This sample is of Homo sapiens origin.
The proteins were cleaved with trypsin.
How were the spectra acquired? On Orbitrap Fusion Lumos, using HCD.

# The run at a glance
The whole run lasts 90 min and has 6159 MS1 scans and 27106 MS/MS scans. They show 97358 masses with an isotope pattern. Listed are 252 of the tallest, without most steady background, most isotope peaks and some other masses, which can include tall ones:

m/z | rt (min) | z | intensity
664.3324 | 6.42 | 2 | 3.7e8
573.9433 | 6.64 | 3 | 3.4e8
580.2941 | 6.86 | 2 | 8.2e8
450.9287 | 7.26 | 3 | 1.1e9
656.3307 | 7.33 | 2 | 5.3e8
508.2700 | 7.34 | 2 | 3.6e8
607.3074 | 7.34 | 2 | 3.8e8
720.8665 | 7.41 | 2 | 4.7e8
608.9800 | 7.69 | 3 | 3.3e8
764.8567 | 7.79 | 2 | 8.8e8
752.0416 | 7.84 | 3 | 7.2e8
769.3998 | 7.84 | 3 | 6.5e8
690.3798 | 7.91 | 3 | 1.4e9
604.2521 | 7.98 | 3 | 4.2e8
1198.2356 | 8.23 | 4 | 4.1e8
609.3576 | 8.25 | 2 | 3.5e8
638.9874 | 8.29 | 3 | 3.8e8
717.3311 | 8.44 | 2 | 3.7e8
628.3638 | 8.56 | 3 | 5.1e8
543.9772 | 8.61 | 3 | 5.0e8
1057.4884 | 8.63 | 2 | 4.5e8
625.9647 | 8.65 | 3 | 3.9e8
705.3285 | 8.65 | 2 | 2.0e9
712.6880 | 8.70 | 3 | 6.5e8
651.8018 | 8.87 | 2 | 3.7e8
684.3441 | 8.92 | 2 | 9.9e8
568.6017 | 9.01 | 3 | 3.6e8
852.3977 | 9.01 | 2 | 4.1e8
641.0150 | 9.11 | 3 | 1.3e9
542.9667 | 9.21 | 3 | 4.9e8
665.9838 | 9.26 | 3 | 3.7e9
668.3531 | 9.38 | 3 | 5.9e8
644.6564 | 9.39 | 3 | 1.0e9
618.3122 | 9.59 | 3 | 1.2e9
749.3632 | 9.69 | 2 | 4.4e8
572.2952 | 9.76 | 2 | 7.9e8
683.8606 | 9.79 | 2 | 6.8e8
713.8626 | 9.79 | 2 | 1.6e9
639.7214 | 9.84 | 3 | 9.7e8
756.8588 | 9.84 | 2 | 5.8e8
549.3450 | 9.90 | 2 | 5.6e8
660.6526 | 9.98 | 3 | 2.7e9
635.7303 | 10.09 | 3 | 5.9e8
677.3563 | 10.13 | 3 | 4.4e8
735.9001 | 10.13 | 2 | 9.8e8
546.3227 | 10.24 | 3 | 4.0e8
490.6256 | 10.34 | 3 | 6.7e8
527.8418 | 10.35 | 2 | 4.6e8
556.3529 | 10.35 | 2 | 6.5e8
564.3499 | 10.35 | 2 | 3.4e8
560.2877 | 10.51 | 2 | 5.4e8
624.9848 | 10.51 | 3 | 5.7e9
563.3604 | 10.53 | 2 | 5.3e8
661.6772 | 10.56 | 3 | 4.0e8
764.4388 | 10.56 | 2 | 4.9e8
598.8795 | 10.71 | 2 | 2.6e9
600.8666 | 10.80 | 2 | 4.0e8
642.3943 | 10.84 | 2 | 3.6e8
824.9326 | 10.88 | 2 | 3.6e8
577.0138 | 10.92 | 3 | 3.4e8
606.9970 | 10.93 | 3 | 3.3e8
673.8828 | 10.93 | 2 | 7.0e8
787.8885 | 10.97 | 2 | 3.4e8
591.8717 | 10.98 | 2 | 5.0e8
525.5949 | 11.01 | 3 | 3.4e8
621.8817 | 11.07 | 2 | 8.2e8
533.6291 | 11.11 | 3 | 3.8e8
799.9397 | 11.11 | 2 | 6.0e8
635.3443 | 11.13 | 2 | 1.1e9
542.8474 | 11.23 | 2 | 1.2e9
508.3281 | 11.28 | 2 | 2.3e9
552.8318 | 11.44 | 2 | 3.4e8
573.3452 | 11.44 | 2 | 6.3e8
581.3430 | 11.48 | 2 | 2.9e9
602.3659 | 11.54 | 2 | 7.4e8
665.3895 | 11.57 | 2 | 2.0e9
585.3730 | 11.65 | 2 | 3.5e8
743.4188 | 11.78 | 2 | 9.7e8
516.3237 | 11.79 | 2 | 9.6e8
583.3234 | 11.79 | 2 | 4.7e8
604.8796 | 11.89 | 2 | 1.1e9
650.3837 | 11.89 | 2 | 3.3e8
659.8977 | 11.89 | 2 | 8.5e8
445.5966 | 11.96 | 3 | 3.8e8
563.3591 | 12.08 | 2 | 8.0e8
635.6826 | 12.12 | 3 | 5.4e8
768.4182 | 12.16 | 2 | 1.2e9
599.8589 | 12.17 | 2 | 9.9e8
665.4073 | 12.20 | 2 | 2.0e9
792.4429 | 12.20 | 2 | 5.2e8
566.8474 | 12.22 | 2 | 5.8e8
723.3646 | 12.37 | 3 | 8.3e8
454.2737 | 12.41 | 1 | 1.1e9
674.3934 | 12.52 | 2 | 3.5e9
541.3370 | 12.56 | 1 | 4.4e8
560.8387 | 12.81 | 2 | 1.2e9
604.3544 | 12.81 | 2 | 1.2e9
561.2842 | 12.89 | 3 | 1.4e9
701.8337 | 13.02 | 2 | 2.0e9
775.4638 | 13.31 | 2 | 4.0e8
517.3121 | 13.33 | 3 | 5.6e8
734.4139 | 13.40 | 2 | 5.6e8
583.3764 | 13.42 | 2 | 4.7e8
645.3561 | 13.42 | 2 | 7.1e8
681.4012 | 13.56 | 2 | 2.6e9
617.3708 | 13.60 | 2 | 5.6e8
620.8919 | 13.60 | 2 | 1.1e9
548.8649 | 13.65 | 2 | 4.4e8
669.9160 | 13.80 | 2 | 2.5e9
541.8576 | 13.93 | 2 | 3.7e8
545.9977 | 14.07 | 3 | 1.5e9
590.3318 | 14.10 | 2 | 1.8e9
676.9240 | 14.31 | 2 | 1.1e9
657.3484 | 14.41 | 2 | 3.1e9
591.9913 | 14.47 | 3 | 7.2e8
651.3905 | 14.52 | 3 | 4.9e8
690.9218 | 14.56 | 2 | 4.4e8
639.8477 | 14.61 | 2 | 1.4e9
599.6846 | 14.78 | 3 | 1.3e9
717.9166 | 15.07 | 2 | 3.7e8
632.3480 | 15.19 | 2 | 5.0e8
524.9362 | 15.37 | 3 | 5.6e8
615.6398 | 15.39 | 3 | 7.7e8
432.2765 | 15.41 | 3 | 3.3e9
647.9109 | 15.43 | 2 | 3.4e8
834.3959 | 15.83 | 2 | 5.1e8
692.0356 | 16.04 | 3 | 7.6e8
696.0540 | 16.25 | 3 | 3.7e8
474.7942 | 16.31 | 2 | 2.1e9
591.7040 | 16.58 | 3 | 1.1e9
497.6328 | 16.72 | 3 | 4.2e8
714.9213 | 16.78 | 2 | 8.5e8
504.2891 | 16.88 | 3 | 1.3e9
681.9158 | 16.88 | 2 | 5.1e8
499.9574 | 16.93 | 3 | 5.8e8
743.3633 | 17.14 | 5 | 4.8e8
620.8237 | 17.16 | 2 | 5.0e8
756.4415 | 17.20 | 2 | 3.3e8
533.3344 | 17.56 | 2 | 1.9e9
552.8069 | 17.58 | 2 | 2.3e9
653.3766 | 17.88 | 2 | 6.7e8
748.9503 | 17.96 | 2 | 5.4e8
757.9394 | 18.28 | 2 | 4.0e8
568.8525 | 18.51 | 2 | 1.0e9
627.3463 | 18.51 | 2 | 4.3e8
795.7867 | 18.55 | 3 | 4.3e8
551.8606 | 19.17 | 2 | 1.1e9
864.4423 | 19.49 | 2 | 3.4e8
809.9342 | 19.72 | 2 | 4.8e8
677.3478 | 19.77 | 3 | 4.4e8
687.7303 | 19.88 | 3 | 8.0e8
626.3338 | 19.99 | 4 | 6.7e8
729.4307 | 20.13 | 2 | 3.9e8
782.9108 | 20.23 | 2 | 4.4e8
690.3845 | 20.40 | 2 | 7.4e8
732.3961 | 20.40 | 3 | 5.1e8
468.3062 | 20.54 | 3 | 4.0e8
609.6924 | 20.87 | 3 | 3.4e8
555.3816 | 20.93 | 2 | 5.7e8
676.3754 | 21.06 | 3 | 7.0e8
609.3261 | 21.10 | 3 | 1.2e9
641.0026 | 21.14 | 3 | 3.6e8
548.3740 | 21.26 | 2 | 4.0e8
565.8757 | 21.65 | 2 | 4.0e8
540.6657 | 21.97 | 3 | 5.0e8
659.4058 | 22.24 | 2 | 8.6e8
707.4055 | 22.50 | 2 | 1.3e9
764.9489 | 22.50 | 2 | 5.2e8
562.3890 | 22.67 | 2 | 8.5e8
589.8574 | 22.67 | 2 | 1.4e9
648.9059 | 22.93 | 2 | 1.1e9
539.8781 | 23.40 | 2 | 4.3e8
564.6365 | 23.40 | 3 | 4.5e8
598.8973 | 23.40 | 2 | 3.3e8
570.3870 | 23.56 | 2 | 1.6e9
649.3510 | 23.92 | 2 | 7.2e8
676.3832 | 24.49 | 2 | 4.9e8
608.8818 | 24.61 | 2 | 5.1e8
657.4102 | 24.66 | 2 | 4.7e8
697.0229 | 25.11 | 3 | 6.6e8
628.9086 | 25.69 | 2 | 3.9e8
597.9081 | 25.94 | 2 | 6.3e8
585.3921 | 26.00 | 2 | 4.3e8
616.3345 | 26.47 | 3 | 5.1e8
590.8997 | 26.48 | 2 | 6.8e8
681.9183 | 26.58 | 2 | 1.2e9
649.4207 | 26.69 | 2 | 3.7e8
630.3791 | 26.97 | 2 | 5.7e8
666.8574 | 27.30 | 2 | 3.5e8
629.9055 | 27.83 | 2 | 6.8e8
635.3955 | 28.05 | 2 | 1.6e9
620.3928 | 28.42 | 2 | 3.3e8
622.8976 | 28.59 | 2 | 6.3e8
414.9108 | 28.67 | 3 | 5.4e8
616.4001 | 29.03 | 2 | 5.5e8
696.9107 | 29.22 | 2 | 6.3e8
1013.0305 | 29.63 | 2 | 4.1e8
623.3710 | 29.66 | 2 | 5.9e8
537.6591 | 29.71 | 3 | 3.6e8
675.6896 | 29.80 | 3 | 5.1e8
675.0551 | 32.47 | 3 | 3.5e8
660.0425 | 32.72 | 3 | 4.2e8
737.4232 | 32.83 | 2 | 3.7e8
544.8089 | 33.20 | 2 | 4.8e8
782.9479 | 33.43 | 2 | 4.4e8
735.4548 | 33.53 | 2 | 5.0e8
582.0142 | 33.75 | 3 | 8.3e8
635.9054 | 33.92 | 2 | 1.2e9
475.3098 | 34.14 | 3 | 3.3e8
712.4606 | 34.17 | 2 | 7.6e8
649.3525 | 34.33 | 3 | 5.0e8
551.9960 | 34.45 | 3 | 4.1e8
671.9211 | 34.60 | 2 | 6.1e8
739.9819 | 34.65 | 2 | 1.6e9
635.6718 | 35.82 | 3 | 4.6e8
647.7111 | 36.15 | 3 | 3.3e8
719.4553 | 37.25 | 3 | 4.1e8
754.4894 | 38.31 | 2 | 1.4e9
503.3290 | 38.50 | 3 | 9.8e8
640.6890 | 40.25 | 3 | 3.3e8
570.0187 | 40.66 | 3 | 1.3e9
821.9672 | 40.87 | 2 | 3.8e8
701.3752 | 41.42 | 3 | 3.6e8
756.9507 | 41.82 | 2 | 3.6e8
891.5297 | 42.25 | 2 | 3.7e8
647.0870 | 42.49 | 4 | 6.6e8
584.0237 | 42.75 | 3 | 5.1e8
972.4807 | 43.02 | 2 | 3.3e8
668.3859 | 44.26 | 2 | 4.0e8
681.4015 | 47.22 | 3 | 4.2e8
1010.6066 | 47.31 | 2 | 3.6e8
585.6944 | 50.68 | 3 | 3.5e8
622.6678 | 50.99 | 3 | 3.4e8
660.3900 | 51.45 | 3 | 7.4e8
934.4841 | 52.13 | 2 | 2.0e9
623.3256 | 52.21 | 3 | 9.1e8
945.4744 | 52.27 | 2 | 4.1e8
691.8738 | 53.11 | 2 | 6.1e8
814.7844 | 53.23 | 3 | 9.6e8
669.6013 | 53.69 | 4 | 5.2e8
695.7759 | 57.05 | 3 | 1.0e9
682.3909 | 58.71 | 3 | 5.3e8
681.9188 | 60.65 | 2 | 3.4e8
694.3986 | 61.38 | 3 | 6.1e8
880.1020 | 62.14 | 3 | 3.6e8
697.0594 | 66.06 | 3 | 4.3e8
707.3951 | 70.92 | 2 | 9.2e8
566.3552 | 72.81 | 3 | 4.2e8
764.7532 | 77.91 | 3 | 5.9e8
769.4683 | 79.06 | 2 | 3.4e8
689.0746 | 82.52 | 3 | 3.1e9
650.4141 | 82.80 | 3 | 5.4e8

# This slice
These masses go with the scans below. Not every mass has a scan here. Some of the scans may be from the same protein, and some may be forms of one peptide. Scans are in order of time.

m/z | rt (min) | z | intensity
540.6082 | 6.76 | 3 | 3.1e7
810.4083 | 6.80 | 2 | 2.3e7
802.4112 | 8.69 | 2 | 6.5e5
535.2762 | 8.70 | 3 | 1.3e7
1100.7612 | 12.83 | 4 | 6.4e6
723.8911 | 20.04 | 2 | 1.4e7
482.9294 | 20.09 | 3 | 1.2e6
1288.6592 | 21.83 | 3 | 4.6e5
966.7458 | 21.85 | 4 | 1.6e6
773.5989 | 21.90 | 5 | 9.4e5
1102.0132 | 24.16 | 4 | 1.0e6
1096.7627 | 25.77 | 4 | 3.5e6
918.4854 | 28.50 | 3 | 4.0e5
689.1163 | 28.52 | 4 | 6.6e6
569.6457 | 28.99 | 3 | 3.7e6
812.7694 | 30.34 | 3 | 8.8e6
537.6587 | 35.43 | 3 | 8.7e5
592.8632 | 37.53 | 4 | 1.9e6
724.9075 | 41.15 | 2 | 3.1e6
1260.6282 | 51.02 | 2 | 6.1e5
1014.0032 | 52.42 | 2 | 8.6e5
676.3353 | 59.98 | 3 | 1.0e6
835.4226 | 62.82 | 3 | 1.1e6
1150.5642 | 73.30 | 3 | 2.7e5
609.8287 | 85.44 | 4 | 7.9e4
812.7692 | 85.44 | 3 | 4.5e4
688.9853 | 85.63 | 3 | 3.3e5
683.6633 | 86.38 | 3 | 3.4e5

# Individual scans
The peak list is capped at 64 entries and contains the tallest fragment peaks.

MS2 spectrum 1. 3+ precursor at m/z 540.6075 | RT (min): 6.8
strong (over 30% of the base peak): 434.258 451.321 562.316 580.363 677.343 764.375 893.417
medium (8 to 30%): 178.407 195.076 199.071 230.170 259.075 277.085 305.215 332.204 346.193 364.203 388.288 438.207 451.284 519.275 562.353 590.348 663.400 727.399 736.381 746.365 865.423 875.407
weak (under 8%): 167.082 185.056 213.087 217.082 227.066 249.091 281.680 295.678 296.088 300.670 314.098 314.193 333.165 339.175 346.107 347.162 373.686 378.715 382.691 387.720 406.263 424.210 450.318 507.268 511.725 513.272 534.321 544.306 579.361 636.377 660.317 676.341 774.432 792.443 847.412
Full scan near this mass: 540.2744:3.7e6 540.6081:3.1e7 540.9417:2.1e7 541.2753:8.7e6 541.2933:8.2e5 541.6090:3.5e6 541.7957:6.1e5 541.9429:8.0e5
Ions assigned:
451.32: y1 +K(+304.21)
580.36: y2 +E
727.40: y3 +M(+15.99)
364.20: y3++
434.26: b1 +(+304.21)-E
562.32: b2 +Q
677.34: b3 +D
764.38: b4 +S
893.42: b5 +E
562.35: y2-H2O
281.68: y2-H2O++
663.40: y3-CH4SO
332.20: y3-CH4SO++
792.44: y4-CH4SO
544.31: b2-H2O
660.32: b3-NH3
746.37: b4-H2O
875.41: b5-H2O
406.26: a1
534.32: a2
736.38: a4
865.42: a5
519.28: precursor-CH4SO+++
199.07: SE-H2O internal
217.08: SE internal
249.09: EM(+15.99)-CO internal
259.08: EM(+15.99)-H2O internal
277.09: EM(+15.99) internal
305.22: cleaved tag
Peptide call: (+304.21)-EQDSEM(+15.99)EK(+304.21)
ID confidence: 0.99
Protein: Nuclear autoantigenic sperm protein (NASP, P49321)

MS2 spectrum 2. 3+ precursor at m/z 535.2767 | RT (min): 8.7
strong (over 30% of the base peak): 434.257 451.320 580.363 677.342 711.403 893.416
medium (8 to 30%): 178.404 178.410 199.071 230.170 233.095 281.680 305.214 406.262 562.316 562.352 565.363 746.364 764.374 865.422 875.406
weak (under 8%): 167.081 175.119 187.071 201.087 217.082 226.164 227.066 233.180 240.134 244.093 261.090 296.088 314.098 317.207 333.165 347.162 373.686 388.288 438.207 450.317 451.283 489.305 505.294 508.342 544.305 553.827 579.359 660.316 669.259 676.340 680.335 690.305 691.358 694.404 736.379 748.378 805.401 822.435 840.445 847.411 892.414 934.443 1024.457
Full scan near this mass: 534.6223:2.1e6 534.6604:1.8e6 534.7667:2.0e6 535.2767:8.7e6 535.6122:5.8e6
Relative to scan 1, this peptide measures about 15.99 Da lighter. Shared peaks include scan 1's b1, b2, b3, b4, b5, y1 and y2. Moved by the same mass: scan 1's y3 to 711.40.
Ions assigned:
451.32: y1 +K(+304.21)
226.16: y1++
580.36: y2 +E
711.40: y3 +M
840.45: y4 +E
434.26: b1 +(+304.21)-E
562.32: b2 +Q
677.34: b3 +D
764.37: b4 +S
893.42: b5 +E
1024.46: b6 +M
562.35: y2-H2O
281.68: y2-H2O++
822.44: y4-H2O
544.31: b2-H2O
660.32: b3-NH3
746.36: b4-H2O
875.41: b5-H2O
406.26: a1
736.38: a4
865.42: a5
199.07: SE-H2O internal
217.08: SE internal
233.10: EM-CO internal
244.09: QD internal
261.09: EM internal
305.21: cleaved tag
Peptide call: (+304.21)-EQDSEMEK(+304.21)
ID confidence: 0.99
Protein: Nuclear autoantigenic sperm protein (NASP, P49321)

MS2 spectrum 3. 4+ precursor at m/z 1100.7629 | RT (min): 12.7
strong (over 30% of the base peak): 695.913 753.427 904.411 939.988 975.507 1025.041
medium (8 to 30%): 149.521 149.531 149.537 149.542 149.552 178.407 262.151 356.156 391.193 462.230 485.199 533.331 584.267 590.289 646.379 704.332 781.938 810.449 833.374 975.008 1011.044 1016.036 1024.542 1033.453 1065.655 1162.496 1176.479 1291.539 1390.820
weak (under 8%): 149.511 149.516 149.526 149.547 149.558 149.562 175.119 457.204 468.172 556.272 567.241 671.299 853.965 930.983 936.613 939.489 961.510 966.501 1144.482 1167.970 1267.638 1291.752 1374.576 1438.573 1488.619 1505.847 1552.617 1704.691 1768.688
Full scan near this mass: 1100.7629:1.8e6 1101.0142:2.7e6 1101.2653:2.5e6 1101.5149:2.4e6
Ions assigned:
175.12: y1 +R
262.15: y2 +S
391.19: y3 +E
462.23: y4 +A
590.29: y5 +Q
704.33: y6 +N
833.37: y7 +E
904.41: y8 +A
1033.45: y9 +E
1162.50: y10 +E
1291.54: y11 +E
1438.57: y12 +M(+15.99)
1552.62: y13 +N
1768.69: y15 +SE
1176.48: y21++
936.61: b3 +(+304.21)-AK(+304.21)Q
1065.66: b4 +E
533.33: b4++
1291.75: b6 +PE
646.38: b6++
1390.82: b7 +V
695.91: b7++
1505.85: b8 +N(+0.98)
753.43: b8++
781.94: b9++ +G
810.45: b10++ +G
853.97: b11++ +S
939.99: b13++ +GD
975.51: b14++ +A
1025.04: b15++ +V
1144.48: y10-H2O
1374.58: y12-CH4SO
1488.62: y13-CH4SO
1704.69: y15-CH4SO
1167.97: y21-NH3++
930.98: b13-H2O++
966.50: b14-H2O++
1016.04: b15-H2O++
356.16: PSGN internal
485.20: PSGNE internal
584.27: PSGNEV internal
Peptide call: (+304.21)-AK(+304.21)QEPEVN(+0.98)GGSGDAVPSGNEVSENM(+15.99)EEEAENQAESR
ID confidence: 0.98
Protein: Nuclear autoantigenic sperm protein (NASP, P49321)

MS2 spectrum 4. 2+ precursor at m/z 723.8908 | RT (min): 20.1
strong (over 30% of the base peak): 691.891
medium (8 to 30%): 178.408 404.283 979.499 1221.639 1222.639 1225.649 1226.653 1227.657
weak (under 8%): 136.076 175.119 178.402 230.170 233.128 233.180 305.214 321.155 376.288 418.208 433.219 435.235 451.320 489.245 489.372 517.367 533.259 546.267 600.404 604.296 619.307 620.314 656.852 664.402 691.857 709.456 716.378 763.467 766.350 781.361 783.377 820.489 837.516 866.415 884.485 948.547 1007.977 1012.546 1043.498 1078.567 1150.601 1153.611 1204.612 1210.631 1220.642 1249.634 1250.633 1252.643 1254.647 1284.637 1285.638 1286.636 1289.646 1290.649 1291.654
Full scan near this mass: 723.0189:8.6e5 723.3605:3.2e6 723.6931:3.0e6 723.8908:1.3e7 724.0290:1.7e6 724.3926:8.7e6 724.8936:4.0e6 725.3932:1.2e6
Ions assigned:
175.12: y1 +R
435.24: y3 +PY
620.31: y5 +GQ
783.38: y6 +Y
1043.50: y8 +LM(+15.99)
404.28: b1 +(+304.21)-V
517.37: b2 +L
664.40: b3 +M(+15.99)
884.49: b5 +YG
1012.55: b6 +Q
321.16: y2-NH3
418.21: y3-NH3
546.27: y4-NH3
766.35: y6-NH3
866.42: y7-CH4SO
979.50: y8-CH4SO
600.40: b3-CH4SO
763.47: b4-CH4SO
820.49: b5-CH4SO
948.55: b6-CH4SO
1254.65: b8-H2O
376.29: a1
489.37: a2
691.89: precursor-CH4SO++
136.08: imm Y
305.21: cleaved tag
Peptide call: (+304.21)-VLM(+15.99)YGQPYR
ID confidence: 0.90
Protein: Seipin (BSCL2, Q96G97)

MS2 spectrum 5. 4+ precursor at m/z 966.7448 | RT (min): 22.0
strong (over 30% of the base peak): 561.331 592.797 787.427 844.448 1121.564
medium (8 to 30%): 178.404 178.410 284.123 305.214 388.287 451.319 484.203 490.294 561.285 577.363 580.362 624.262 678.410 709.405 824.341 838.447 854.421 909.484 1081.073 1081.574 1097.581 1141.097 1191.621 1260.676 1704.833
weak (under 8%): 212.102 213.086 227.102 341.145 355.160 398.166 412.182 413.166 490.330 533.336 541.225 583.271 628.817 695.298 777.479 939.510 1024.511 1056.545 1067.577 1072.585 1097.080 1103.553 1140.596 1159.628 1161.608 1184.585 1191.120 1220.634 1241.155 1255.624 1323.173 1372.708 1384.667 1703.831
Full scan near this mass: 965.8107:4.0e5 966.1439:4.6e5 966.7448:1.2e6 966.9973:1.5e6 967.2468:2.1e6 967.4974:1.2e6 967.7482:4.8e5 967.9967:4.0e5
Ions assigned:
451.32: y1 +K(+304.21)
580.36: y2 +E
709.41: y3 +E
838.45: y4 +E
909.48: y5 +A
1024.51: y6 +D
1121.56: y7 +P
561.29: y7++
1220.63: y8 +V
1703.83: y12
1097.08: y14++ +GK(+304.21)
1140.60: y15++ +S
1191.12: y16++ +T
490.29: b3 +(+304.21)-GGA
561.33: b4 +A
787.43: b6 +PE
844.45: b7 +G
1184.59: b10 +PNE
1255.62: b11 +A
1384.67: b12 +E
1081.07: b17++
1103.55: y7-H2O
533.34: a4
212.10: PN internal
213.09: PD internal
227.10: PE internal
284.12: PEG internal
341.15: PNE internal
355.16: PEQ internal
398.17: EGPN internal
412.18: PNEA internal
413.17: PDAE internal
484.20: PEQE internal
490.33: GK(+304.21) internal
541.23: PNEAE internal
577.36: SGK(+304.21) internal
583.27: PEQEV internal
624.26: PEGPNE internal
678.41: TSGK(+304.21) internal
305.21: cleaved tag
1081.57: b17++ isotope
1097.58: y14++ isotope
1141.10: y15++ isotope
1191.62: y16++ isotope
1704.83: y12 isotope
Peptide call: (+304.21)-GGAAPEGPNEAEVTSGK(+304.21)PEQEVPDAEEEK(+304.21)
ID confidence: 0.99
Protein: Nuclear autoantigenic sperm protein (NASP, P49321)

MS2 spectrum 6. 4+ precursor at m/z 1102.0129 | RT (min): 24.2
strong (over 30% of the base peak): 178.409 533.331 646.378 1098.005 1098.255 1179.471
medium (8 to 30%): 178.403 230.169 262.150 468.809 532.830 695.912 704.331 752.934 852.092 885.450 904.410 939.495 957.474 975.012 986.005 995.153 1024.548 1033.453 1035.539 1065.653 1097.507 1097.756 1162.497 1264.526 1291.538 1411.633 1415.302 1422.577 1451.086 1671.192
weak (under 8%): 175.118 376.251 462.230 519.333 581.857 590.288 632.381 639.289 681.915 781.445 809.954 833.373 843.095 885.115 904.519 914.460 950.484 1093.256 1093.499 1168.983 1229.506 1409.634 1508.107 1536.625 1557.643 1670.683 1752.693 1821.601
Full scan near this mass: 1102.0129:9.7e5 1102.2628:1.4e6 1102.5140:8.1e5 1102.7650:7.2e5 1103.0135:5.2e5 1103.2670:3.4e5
Compared with scan 3, this peptide measures about 5.00 Da heavier. Recurring here: scan 3's y4, y5, y6, y7, y8, y9, y10 and y11.
Ions assigned:
175.12: y1 +R
262.15: y2 +S
462.23: y4 +AE
590.29: y5 +Q
704.33: y6 +N
833.37: y7 +E
904.41: y8 +A
1033.45: y9 +E
1162.50: y10 +E
1291.54: y11 +E
1422.58: y12 +M
1536.63: y13 +N
1752.69: y15 +SE
1179.47: y21++
1264.53: y23++ +AV
1451.09: y28++
1508.11: y29++ +N
1557.64: y30++ +V
1670.68: y32++ +PE
376.25: b1 +(+304.21)-A
468.81: b3++ +K(+304.21)Q
1065.65: b4 +E
533.33: b4++
581.86: b5++ +P
646.38: b6++ +E
695.91: b7++ +V
752.93: b8++ +N
781.45: b9++ +G
809.95: b10++ +G
939.50: b13++ +SGD
975.01: b14++ +A
1024.55: b15++ +V
1097.51: precursor-H2O++++
1097.76: precursor-NH3++++
1098.01: precursor-NH3++++ isotope
1098.26: precursor-NH3++++ 2nd isotope
1671.19: y32++ isotope
Peptide call: (+304.21)-AK(+304.21)QEPEVNGGSGDAVPSGNEVSENMEEEAENQAESR with a sodium ion in place of a proton (+21.982 Da) (unlocalised)
ID confidence: 0.90
Protein: Nuclear autoantigenic sperm protein (NASP, P49321)

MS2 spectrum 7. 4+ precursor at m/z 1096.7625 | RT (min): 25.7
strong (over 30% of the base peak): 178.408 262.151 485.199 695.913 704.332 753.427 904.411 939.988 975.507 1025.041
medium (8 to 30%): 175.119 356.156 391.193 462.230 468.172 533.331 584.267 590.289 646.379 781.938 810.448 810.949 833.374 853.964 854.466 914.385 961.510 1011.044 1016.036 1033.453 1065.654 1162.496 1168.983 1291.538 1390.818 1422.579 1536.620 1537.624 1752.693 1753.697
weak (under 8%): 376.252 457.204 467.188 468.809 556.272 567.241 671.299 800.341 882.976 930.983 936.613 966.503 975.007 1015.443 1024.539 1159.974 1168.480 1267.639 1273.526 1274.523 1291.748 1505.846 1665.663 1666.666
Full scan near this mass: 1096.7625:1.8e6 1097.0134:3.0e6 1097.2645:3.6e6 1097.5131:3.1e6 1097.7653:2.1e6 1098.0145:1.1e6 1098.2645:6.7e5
Relative to scan 3, the neutral mass is about 16.00 Da lighter. Shared peaks include scan 3's y4, y5, y6, y7, y8, y9, y10 and y11. Shifted by that mass, divided by the ion's charge: that scan's y12 to 1422.58, y13 to 1536.62, y15 to 1752.69, y21++ to 1168.48.
Ions assigned:
175.12: y1 +R
262.15: y2 +S
391.19: y3 +E
462.23: y4 +A
590.29: y5 +Q
704.33: y6 +N
833.37: y7 +E
904.41: y8 +A
1033.45: y9 +E
1162.50: y10 +E
1291.54: y11 +E
1422.58: y12 +M
1536.62: y13 +N
1665.66: y14 +E
1752.69: y15 +S
1168.48: y21++
376.25: b1 +(+304.21)-A
936.61: b3 +K(+304.21)Q
468.81: b3++
1065.65: b4 +E
533.33: b4++
1291.75: b6 +PE
646.38: b6++
1390.82: b7 +V
695.91: b7++
1505.85: b8 +N(+0.98)
753.43: b8++
781.94: b9++ +G
810.45: b10++ +G
853.96: b11++ +S
939.99: b13++ +GD
975.51: b14++ +A
1025.04: b15++ +V
1015.44: y9-H2O
1273.53: y11-H2O
1274.52: y11-NH3
1159.97: y21-NH3++
930.98: b13-H2O++
966.50: b14-H2O++
1016.04: b15-H2O++
356.16: PSGN internal
485.20: PSGNE internal
584.27: PSGNEV internal
810.95: b10++ isotope
854.47: b11++ isotope
1168.98: y21++ isotope
1537.62: y13 isotope
1666.67: y14 isotope
1753.70: y15 isotope
Peptide call: (+304.21)-AK(+304.21)QEPEVN(+0.98)GGSGDAVPSGNEVSENMEEEAENQAESR
ID confidence: 0.99
Protein: Nuclear autoantigenic sperm protein (NASP, P49321)

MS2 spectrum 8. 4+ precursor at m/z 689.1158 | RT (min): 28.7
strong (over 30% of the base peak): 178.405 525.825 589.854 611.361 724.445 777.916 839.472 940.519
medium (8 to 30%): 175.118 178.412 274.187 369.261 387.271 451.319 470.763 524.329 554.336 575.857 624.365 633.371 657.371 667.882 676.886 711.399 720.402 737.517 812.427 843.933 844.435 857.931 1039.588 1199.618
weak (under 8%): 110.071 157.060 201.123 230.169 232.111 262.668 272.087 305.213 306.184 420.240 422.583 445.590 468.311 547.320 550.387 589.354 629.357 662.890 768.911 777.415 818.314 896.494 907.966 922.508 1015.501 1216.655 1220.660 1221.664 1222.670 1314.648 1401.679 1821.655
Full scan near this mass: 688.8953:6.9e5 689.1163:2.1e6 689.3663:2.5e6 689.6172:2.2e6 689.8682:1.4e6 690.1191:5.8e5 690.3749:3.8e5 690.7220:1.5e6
Ions assigned:
175.12: y1 +R
274.19: y2 +V
387.27: y3 +L
524.33: y4 +H
262.67: y4++
611.36: y5 +S
306.18: y5++
724.45: y6 +I
839.47: y7 +D
420.24: y7++
940.52: y8 +T
470.76: y8++
1039.59: y9 +V
1199.62: y10 +C(+57.02)
1314.65: y11 +N(+0.98)
1401.68: y12 +S
737.52: b1 +(+304.21)-K(+304.21)
369.26: b1++
468.31: b3++ +PT
525.83: b4++ +D
554.34: b5++ +G
589.85: b6++ +A
633.37: b7++ +S
676.89: b8++ +S
720.40: b9++ +S
777.92: b10++ +N(+0.98)
857.93: b11++ +C(+57.02)
1015.50: b14++ +VTD
922.51: y8-H2O
624.37: b7-H2O++
667.88: b8-H2O++
711.40: b9-H2O++
768.91: b10-H2O++
201.12: VT internal
110.07: imm H
305.21: cleaved tag
Peptide call: (+304.21)-K(+304.21)PTDGASSSN(+0.98)C(+57.02)VTDISHLVR
ID confidence: 0.99
Protein: Nuclear autoantigenic sperm protein (NASP, P49321)

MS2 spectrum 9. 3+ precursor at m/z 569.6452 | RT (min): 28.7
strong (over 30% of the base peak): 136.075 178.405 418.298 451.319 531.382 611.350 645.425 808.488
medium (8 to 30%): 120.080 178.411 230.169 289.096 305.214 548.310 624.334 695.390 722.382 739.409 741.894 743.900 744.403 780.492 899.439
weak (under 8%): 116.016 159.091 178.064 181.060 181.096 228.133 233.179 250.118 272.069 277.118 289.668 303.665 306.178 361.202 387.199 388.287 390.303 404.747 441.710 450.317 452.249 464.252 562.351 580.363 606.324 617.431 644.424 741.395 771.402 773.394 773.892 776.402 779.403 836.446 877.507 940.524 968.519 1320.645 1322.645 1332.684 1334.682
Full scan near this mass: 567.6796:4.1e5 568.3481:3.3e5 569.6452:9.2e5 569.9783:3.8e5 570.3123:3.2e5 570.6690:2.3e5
Ions assigned:
451.32: y1 +K(+304.21)
611.35: y2 +C(+57.02)
306.18: y2++
739.41: y3 +Q
899.44: y4 +C(+57.02)
418.30: b1 +(+304.21)-L
531.38: b2 +L
645.43: b3 +N
808.49: b4 +Y
968.52: b5 +C(+57.02)
722.38: y3-NH3
441.71: y4-NH3++
390.30: a1
617.43: a3
780.49: a4
940.52: a5
228.13: LN internal
289.10: C(+57.02)Q internal
136.08: imm Y
305.21: cleaved tag
Peptide call: (+304.21)-LLNYC(+57.02)QC(+57.02)K(+304.21)
ID confidence: 0.99
Protein: AH receptor-interacting protein (AIP, O00170)

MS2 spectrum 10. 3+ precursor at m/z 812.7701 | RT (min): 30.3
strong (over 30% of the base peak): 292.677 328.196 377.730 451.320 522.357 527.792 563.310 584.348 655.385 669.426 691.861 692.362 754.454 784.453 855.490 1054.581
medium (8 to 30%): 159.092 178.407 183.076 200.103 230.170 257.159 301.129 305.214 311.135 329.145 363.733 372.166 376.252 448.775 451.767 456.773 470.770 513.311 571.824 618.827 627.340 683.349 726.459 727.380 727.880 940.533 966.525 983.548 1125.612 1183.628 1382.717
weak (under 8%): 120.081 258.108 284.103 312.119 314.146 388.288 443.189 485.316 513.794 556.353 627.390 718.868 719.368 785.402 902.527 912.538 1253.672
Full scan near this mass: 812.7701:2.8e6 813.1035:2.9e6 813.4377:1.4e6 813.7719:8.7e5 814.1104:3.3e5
Ions assigned:
451.32: y1 +K(+304.21)
522.36: y2 +A
669.43: y3 +F
784.45: y4 +D
855.49: y5 +A
983.55: y6 +Q
1183.63: y8 +EA
376.25: b1 +(+304.21)-A
513.31: b2 +H
257.16: b2++
584.35: b3 +A
292.68: b3++
655.39: b4 +A
328.20: b4++
754.45: b5 +V
377.73: b5++
940.53: b6 +W
470.77: b6++
1054.58: b7 +N
527.79: b7++
1125.61: b8 +A
563.31: b8++
1253.67: b9 +Q
627.34: b9++
1382.72: b10 +E
691.86: b10++
727.38: b11++ +A
966.53: y6-NH3
618.83: b9-NH3++
683.35: b10-NH3++
718.87: b11-NH3++
485.32: a2
556.35: a3
627.39: a4
726.46: a5
912.54: a6
200.10: AQ internal
258.11: QE internal
301.13: WN internal
311.14: AQE-H2O internal
314.15: NAQ internal
329.15: AQE internal
372.17: WNA internal
443.19: NAQE internal
120.08: imm F
159.09: imm W
305.21: cleaved tag
692.36: b10++ isotope
719.37: b11-NH3++ isotope
727.88: b11++ isotope
Peptide call: (+304.21)-AHAAVWNAQEAQADFAK(+304.21)
ID confidence: 0.99
Protein: AH receptor-interacting protein (AIP, O00170)

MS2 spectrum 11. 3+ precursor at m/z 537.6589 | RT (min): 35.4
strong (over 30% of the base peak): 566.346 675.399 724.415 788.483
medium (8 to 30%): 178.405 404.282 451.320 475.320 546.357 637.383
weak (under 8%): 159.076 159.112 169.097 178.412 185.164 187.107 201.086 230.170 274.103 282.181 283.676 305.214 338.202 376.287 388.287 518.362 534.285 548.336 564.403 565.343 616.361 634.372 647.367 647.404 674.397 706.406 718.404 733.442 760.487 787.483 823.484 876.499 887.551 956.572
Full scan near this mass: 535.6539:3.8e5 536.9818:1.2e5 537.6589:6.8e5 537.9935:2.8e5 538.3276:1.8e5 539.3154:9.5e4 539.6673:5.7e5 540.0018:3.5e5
Ions assigned:
451.32: y1 +K(+304.21)
566.35: y2 +D
283.68: y2++
637.38: y3 +A
724.42: y4 +S
823.48: y5 +V
404.28: b1 +(+304.21)-V
475.32: b2 +A
546.36: b3 +A
675.40: b4 +E
788.48: b5 +L
887.55: b6 +V
548.34: y2-H2O
706.41: y4-H2O
956.57: b7-H2O
376.29: a1
518.36: a3
647.40: a4
760.49: a5
159.08: SA internal
159.11: VS-CO internal
169.10: VS-H2O internal
187.11: VS internal
201.09: AE internal
274.10: SAD internal
305.21: cleaved tag
Peptide call: (+304.21)-VAAELVSADK(+304.21)
ID confidence: 0.99
Protein: Nuclear autoantigenic sperm protein (NASP, P49321)

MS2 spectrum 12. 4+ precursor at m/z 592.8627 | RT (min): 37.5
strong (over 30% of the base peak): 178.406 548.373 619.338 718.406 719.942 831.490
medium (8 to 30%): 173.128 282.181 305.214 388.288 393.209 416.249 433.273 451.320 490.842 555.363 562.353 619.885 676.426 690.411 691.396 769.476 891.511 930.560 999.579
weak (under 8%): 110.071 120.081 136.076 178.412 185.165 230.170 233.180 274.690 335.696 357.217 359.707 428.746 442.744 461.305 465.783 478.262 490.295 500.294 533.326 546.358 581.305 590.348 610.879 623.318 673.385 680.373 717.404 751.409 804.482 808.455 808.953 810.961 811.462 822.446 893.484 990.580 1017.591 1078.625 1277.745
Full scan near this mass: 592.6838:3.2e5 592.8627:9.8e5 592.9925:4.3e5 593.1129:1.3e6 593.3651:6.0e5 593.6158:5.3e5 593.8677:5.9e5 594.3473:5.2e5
Ions assigned:
451.32: y1 +K(+304.21)
548.37: y2 +P
274.69: y2++
490.84: y3++ +K(+304.21)
555.36: y4++ +E
619.89: y5++ +E
676.43: y6++ +I
719.94: y7++ +S
769.48: y8++ +V
433.27: b1 +(+304.21)-Q
490.30: b2 +G
619.34: b3 +E
718.41: b4 +V
831.49: b5 +I
930.56: b6 +V
1017.59: b7 +S
546.36: y4-H2O++
610.88: y5-H2O++
999.58: b7-H2O
690.41: a4
562.35: EK(+304.21) internal
673.39: EEK(+304.21)-H2O internal
691.40: EEK(+304.21) internal
804.48: IEEK(+304.21) internal
305.21: cleaved tag
Peptide call: (+304.21)-QGEVIVSIEEK(+304.21)PK(+304.21)
ID confidence: 0.99
Protein: Nuclear autoantigenic sperm protein (NASP, P49321)
Probable co-eluting peptide: (+304.21)-LDHDVAAAVSGVYR, 3+, precursor 592.99. Ions: b2 533.33, y5 581.31, y6 680.37, y7 751.41, y8 822.45, y9 893.48

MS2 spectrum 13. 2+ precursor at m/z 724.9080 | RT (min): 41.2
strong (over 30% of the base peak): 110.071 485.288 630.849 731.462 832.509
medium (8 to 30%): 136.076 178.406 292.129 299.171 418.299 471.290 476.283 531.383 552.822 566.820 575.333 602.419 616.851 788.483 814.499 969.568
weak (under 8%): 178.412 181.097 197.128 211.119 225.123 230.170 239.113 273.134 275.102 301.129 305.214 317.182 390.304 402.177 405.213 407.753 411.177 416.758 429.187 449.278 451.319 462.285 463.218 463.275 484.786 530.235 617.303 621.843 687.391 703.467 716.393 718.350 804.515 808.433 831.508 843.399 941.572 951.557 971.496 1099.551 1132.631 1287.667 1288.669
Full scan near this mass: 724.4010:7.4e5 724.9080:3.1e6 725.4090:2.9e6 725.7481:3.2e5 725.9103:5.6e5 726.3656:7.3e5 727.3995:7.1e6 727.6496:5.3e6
Ions assigned:
317.18: y3 +QLG
617.30: y5 +HY
718.35: y6 +T
418.30: b1 +(+304.21)-L
531.38: b2 +L
602.42: b3 +A
731.46: b4 +E
832.51: b5 +T
969.57: b6 +H
485.29: b6++
1132.63: b7 +Y
566.82: b7++
630.85: b8++ +Q
687.39: b9++ +L
299.17: y3-H2O
463.22: y4-NH3
814.50: b5-H2O
951.56: b6-H2O
476.28: b6-H2O++
621.84: b8-H2O++
390.30: a1
703.47: a4
804.52: a5
941.57: a6
716.39: precursor-NH3++
211.12: TH-CO internal
239.11: TH internal
273.13: HY-CO internal
292.13: YQ internal
301.13: HY internal
402.18: THY internal
405.21: YQL internal
429.19: HYQ internal
530.24: THYQ internal
110.07: imm H
136.08: imm Y
305.21: cleaved tag
Peptide call: (+304.21)-LLAETHYQLG
ID confidence: 0.99
Protein: Nuclear autoantigenic sperm protein (NASP, P49321)

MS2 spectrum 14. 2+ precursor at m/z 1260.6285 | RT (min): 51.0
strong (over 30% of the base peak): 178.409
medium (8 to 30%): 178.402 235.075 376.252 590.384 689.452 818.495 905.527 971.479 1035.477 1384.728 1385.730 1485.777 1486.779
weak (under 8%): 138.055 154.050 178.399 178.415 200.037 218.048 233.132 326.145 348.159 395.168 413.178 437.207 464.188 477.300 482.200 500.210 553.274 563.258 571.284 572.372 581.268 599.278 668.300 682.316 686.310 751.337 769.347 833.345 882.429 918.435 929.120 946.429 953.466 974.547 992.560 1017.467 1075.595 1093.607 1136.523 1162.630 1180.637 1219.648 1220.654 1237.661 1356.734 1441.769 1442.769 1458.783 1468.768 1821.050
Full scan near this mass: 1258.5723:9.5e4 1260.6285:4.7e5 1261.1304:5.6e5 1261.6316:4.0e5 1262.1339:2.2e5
Ions assigned:
437.21: y4
1035.48: y12
1136.52: y13 +T
376.25: b1 +(+304.21)-A
477.30: b2 +T
590.38: b3 +L
689.45: b4 +V
818.50: b5 +E
905.53: b6 +S
992.56: b7 +S
1093.61: b8 +T
1180.64: b9 +S
1237.66: b10 +G
1384.73: b11 +F
1485.78: b12 +T
971.48: y12-CH4SO
1017.47: y12-H2O
572.37: b3-H2O
974.55: b7-H2O
1075.60: b8-H2O
1162.63: b9-H2O
1219.65: b10-H2O
1356.73: a11
326.15: PGGGG internal
348.16: SM(+15.99)I internal
413.18: PGGGGS internal
1220.65: b10-H2O isotope
1385.73: b11 isotope
1486.78: b12 isotope
Peptide call: (+304.21)-ATLVESSTSGFTPGGGGSSVSM(+15.99)IA
ID confidence: 0.95
Protein: Nuclear autoantigenic sperm protein (NASP, P49321)

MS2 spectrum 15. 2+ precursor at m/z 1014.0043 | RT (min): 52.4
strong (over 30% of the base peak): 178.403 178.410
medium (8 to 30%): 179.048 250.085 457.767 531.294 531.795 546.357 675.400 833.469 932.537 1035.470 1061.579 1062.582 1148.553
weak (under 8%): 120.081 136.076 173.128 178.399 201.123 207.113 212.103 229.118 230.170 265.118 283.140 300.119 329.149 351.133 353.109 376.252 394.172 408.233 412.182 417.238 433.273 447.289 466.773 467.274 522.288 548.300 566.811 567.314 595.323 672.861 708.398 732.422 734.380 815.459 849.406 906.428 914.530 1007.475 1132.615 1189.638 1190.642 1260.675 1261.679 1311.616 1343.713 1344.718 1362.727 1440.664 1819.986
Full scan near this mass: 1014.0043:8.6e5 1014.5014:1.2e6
Ions assigned:
179.05: y1 +C(+57.02)
250.09: y2 +A
351.13: y3 +T
376.25: b1 +(+304.21)-A
447.29: b2 +A
546.36: b3 +V
675.40: b4 +E
732.42: b5 +G
833.47: b6 +T
932.54: b7 +V
1061.58: b8 +E
1132.62: b9 +A
1189.64: b10 +G
1260.68: b11 +A
815.46: b6-H2O
914.53: b7-H2O
1343.71: b12-H2O
1062.58: b8 isotope
1261.68: b11 isotope
1344.72: b12-H2O isotope
Peptide call: (+304.21)-AAVEGTVEAGATVESTAC(+57.02)
ID confidence: 0.99
Protein: Nuclear autoantigenic sperm protein (NASP, P49321)

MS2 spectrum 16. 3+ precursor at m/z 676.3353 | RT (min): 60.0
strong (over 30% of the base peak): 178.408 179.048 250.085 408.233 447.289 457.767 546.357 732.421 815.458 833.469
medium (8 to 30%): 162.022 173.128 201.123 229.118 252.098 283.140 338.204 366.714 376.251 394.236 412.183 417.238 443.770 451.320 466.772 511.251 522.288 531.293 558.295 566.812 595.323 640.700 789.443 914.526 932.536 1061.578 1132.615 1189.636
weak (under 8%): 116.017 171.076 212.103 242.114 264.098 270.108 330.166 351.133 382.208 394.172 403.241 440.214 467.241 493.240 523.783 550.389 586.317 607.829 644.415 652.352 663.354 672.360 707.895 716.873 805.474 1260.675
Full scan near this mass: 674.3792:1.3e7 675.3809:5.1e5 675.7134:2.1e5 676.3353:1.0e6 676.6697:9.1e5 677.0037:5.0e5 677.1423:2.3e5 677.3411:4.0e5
The same neutral mass as scan 15, at another charge, but 8 min later. Shared peaks include that scan's b7, b8, b9, b10, b11, y1, y2 and y3.
Ions assigned:
179.05: y1 +C(+57.02)
250.09: y2 +A
351.13: y3 +T
376.25: b1 +(+304.21)-A
447.29: b2 +A
546.36: b3 +V
732.42: b5 +EG
833.47: b6 +T
932.54: b7 +V
1061.58: b8 +E
1132.62: b9 +A
1189.64: b10 +G
1260.68: b11 +A
815.46: b6-H2O
914.53: b7-H2O
805.47: a6
173.13: TV-CO internal
201.12: TV internal
229.12: VE internal
330.17: TVE internal
Peptide call: (+304.21)-AAVEGTVEAGATVESTAC(+57.02)
ID confidence: 0.99
Protein: Nuclear autoantigenic sperm protein (NASP, P49321)

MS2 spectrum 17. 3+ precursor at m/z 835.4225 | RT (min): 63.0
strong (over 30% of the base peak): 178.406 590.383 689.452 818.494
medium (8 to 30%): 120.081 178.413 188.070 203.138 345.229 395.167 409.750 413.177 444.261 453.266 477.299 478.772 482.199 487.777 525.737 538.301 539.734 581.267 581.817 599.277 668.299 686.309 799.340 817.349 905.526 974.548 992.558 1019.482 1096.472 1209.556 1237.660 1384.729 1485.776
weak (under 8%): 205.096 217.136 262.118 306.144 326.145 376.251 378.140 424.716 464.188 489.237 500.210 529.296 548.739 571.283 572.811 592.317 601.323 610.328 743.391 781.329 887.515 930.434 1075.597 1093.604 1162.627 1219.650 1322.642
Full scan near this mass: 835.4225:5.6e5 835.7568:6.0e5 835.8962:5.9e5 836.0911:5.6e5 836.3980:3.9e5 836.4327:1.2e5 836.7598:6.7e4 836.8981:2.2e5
Against scan 14, the neutral mass is about 16.00 Da lighter. The peaks in common include that scan's b4, b5, b6, b7, b8, b10, b11 and b12. Moved by the same mass: that scan's y12 to 1019.48.
Ions assigned:
203.14: y2 +IA
1019.48: y12
376.25: b1 +(+304.21)-A
477.30: b2 +T
590.38: b3 +L
689.45: b4 +V
818.49: b5 +E
905.53: b6 +S
992.56: b7 +S
1093.60: b8 +T
1237.66: b10 +SG
1384.73: b11 +F
1485.78: b12 +T
887.52: b6-H2O
974.55: b7-H2O
1075.60: b8-H2O
1162.63: b9-H2O
1219.65: b10-H2O
205.10: GF internal
306.14: GFT internal
326.15: PGGGG internal
413.18: PGGGGS internal
120.08: imm F
Peptide call: (+304.21)-ATLVESSTSGFTPGGGGSSVSMIA
ID confidence: 0.99
Protein: Nuclear autoantigenic sperm protein (NASP, P49321)

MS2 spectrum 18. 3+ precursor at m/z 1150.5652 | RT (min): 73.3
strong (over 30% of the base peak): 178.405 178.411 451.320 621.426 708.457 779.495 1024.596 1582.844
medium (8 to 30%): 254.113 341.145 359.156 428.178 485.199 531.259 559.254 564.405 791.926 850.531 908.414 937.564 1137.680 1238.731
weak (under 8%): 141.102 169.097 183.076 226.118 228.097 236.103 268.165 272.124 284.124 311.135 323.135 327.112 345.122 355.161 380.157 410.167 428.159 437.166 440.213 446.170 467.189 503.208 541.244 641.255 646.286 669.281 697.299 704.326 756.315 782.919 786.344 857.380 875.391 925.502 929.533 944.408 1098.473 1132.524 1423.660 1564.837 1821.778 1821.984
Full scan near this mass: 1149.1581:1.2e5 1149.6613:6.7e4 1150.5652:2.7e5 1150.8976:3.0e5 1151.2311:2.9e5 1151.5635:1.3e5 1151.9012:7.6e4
Ions assigned:
451.32: y1 +K(+304.21)
564.41: y2 +I
621.43: y3 +G
708.46: y4 +S
779.50: y5 +A
850.53: y6 +A
937.56: y7 +S
1024.60: y8 +S
1137.68: y9 +L
1238.73: y10 +T
1582.84: y13 +PSC(+57.02)
791.93: y13++
925.50: y16++ +PAV
272.12: b3 +(+42.01)-ASA
359.16: b4 +S
503.21: b6 +SG
1564.84: y13-H2O
782.92: y13-H2O++
183.08: b2-H2O
254.11: b3-H2O
341.15: b4-H2O
428.18: b5-H2O
485.20: b6-H2O
669.28: b8-H2O
756.32: b9-H2O
141.10: PA-CO internal
169.10: PA internal
268.17: PAV internal
284.12: DPA internal
327.11: PSC(+57.02)-H2O internal
345.12: PSC(+57.02) internal
437.17: SSFD internal
446.17: PSC(+57.02)T internal
559.25: PSC(+57.02)TL internal
646.29: PSC(+57.02)TLS internal
Peptide call: (+42.01)-ASASSGPSSSVGFSSFDPAVPSC(+57.02)TLSSAASGIK(+304.21)
ID confidence: 0.90
Protein: Phosphatidylinositol 4-phosphate 5-kinase type-1 alpha (PIP5K1A, Q99755)

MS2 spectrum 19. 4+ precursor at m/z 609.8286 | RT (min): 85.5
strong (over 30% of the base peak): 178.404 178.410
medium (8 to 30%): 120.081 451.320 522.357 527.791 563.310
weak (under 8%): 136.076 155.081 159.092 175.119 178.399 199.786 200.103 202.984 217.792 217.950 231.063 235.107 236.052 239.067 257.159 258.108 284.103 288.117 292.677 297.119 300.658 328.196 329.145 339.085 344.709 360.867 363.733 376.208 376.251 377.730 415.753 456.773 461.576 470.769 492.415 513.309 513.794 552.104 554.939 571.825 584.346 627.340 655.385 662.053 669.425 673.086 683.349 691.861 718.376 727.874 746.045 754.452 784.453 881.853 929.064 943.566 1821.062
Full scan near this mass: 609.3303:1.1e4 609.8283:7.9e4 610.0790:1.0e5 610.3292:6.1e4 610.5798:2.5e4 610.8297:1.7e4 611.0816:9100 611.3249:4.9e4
The same neutral mass as scan 10, at another charge, but 55 min later. Shared peaks include that scan's b7++, b8++, b9++, b10++, y1, y2, y3 and y4.
Ions assigned:
451.32: y1 +K(+304.21)
522.36: y2 +A
669.43: y3 +F
784.45: y4 +D
376.25: b1 +(+304.21)-A
513.31: b2 +H
257.16: b2++
584.35: b3 +A
292.68: b3++
655.39: b4 +A
328.20: b4++
754.45: b5 +V
377.73: b5++
470.77: b6++ +W
527.79: b7++ +N
563.31: b8++ +A
627.34: b9++ +Q
691.86: b10++ +E
683.35: b10-NH3++
718.38: b11-H2O++
329.15: AQE internal
120.08: imm F
159.09: imm W
Peptide call: (+304.21)-AHAAVWNAQEAQADFAK(+304.21)
ID confidence: 0.99
Protein: AH receptor-interacting protein (AIP, O00170)

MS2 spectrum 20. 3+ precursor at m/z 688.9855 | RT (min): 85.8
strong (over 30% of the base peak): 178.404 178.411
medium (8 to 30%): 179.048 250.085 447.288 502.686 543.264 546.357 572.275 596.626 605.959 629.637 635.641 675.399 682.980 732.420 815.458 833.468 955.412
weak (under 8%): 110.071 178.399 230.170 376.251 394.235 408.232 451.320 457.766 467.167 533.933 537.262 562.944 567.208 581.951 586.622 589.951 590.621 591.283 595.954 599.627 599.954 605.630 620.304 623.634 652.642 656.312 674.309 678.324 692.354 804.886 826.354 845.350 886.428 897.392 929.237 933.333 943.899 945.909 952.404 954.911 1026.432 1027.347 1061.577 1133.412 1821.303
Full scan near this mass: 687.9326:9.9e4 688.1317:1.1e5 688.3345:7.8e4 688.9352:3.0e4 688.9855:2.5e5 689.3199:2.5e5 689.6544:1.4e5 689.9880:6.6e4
Compared with scan 15, the neutral mass is about 37.94 Da heavier. Shared peaks include scan 15's b2, b3, b4, b5, b6, b8, y1 and y2.
Ions assigned:
179.05: y1 +C(+57.02)
250.09: y2 +A
933.33: y9
1133.41: y11 +EA
376.25: b1 +(+304.21)-A
447.29: b2 +A
546.36: b3 +V
675.40: b4 +E
732.42: b5 +G
833.47: b6 +T
1061.58: b8 +VE
815.46: b6-H2O
682.98: precursor-H2O+++
Peptide call: (+304.21)-AAVEGTVEAGATVESTAC(+57.02) and a calcium ion in place of two protons (+37.947 Da), position not fixed by the fragments
ID confidence: 0.90
Protein: Nuclear autoantigenic sperm protein (NASP, P49321)

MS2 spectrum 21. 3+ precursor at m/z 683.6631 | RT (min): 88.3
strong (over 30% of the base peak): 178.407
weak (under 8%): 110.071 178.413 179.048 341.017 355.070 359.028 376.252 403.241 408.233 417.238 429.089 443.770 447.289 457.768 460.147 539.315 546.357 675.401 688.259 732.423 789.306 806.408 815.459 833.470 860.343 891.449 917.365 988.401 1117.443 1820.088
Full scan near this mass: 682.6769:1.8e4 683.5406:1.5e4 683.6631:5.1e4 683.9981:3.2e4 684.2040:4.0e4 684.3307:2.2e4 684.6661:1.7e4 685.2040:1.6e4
Relative to scan 15, this peptide measures about 21.97 Da heavier. Shared peaks include that scan's b1, b2, b3, b4, b5, b6 and y1.
Ions assigned:
179.05: y1 +C(+57.02)
688.26: y6
789.31: y7 +T
860.34: y8 +A
917.37: y9 +G
988.40: y10 +A
1117.44: y11 +E
376.25: b1 +(+304.21)-A
447.29: b2 +A
546.36: b3 +V
675.40: b4 +E
732.42: b5 +G
833.47: b6 +T
815.46: b6-H2O
Peptide call: (+304.21)-AAVEGTVEAGATVESTAC(+57.02), carrying a sodium ion in place of a proton (+21.982 Da) at an undetermined site
ID confidence: 0.90
Protein: Nuclear autoantigenic sperm protein (NASP, P49321)

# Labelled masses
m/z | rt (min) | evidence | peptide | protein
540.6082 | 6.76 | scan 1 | (+304.21)-EQDSEM(+15.99)EK(+304.21) | NASP
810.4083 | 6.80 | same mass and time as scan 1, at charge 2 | (+304.21)-EQDSEM(+15.99)EK(+304.21) | NASP
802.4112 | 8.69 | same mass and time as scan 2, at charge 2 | (+304.21)-EQDSEMEK(+304.21) | NASP
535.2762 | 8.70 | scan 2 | (+304.21)-EQDSEMEK(+304.21) | NASP
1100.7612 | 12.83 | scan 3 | (+304.21)-AK(+304.21)QEPEVN(+0.98)GGSGDAVPSGNEVSENM(+15.99)EEEAENQAESR | NASP
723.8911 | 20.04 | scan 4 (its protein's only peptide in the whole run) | (+304.21)-VLM(+15.99)YGQPYR | BSCL2 (rests on one peptide)
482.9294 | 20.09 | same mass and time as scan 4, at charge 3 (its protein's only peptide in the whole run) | (+304.21)-VLM(+15.99)YGQPYR | BSCL2 (rests on one peptide)
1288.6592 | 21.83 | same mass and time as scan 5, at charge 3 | (+304.21)-GGAAPEGPNEAEVTSGK(+304.21)PEQEVPDAEEEK(+304.21) | NASP
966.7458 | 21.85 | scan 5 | (+304.21)-GGAAPEGPNEAEVTSGK(+304.21)PEQEVPDAEEEK(+304.21) | NASP
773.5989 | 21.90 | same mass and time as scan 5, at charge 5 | (+304.21)-GGAAPEGPNEAEVTSGK(+304.21)PEQEVPDAEEEK(+304.21) | NASP
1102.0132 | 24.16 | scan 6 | (+304.21)-AK(+304.21)QEPEVNGGSGDAVPSGNEVSENMEEEAENQAESR, carrying a sodium ion in place of a proton (+21.982 Da) at an undetermined site | NASP
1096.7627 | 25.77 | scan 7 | (+304.21)-AK(+304.21)QEPEVN(+0.98)GGSGDAVPSGNEVSENMEEEAENQAESR | NASP
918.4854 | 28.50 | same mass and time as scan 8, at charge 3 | (+304.21)-K(+304.21)PTDGASSSN(+0.98)C(+57.02)VTDISHLVR | NASP
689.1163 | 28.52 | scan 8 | (+304.21)-K(+304.21)PTDGASSSN(+0.98)C(+57.02)VTDISHLVR | NASP
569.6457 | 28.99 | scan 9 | (+304.21)-LLNYC(+57.02)QC(+57.02)K(+304.21) | AIP
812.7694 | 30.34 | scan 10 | (+304.21)-AHAAVWNAQEAQADFAK(+304.21) | AIP
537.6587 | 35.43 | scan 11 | (+304.21)-VAAELVSADK(+304.21) | NASP
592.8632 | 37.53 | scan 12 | (+304.21)-QGEVIVSIEEK(+304.21)PK(+304.21) | NASP
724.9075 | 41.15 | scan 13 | (+304.21)-LLAETHYQLG | NASP
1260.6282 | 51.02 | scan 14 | (+304.21)-ATLVESSTSGFTPGGGGSSVSM(+15.99)IA | NASP
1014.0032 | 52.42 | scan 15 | (+304.21)-AAVEGTVEAGATVESTAC(+57.02) | NASP
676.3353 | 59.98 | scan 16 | (+304.21)-AAVEGTVEAGATVESTAC(+57.02) | NASP
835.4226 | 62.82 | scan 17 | (+304.21)-ATLVESSTSGFTPGGGGSSVSMIA | NASP
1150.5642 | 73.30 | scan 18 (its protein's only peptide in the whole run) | (+42.01)-ASASSGPSSSVGFSSFDPAVPSC(+57.02)TLSSAASGIK(+304.21) | PIP5K1A (rests on one peptide)
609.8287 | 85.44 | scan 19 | (+304.21)-AHAAVWNAQEAQADFAK(+304.21) | AIP
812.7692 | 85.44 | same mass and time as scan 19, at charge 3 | (+304.21)-AHAAVWNAQEAQADFAK(+304.21) | AIP
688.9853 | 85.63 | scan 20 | (+304.21)-AAVEGTVEAGATVESTAC(+57.02) plus a calcium ion in place of two protons (+37.947 Da), site not determined | NASP
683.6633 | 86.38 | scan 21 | (+304.21)-AAVEGTVEAGATVESTAC(+57.02) + a sodium ion in place of a proton (+21.982 Da) (site open) | NASP

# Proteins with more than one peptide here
- Scans 1, 2, 3, 5, 6, 7, 8, 11, 12, 13, 14, 15, 16, 17, 20 and 21: 9 peptides of Nuclear autoantigenic sperm protein (NASP, P49321). These scans cover residues 11-20, 173-180, 215-243, 263-275, 582-591, 672-695, 698-717 and 735-788 of its 788 residues.
- Scans 9, 10 and 19: 2 peptides of AH receptor-interacting protein (AIP, O00170). These scans cover residues 234-241 and 274-290 of its 330 residues.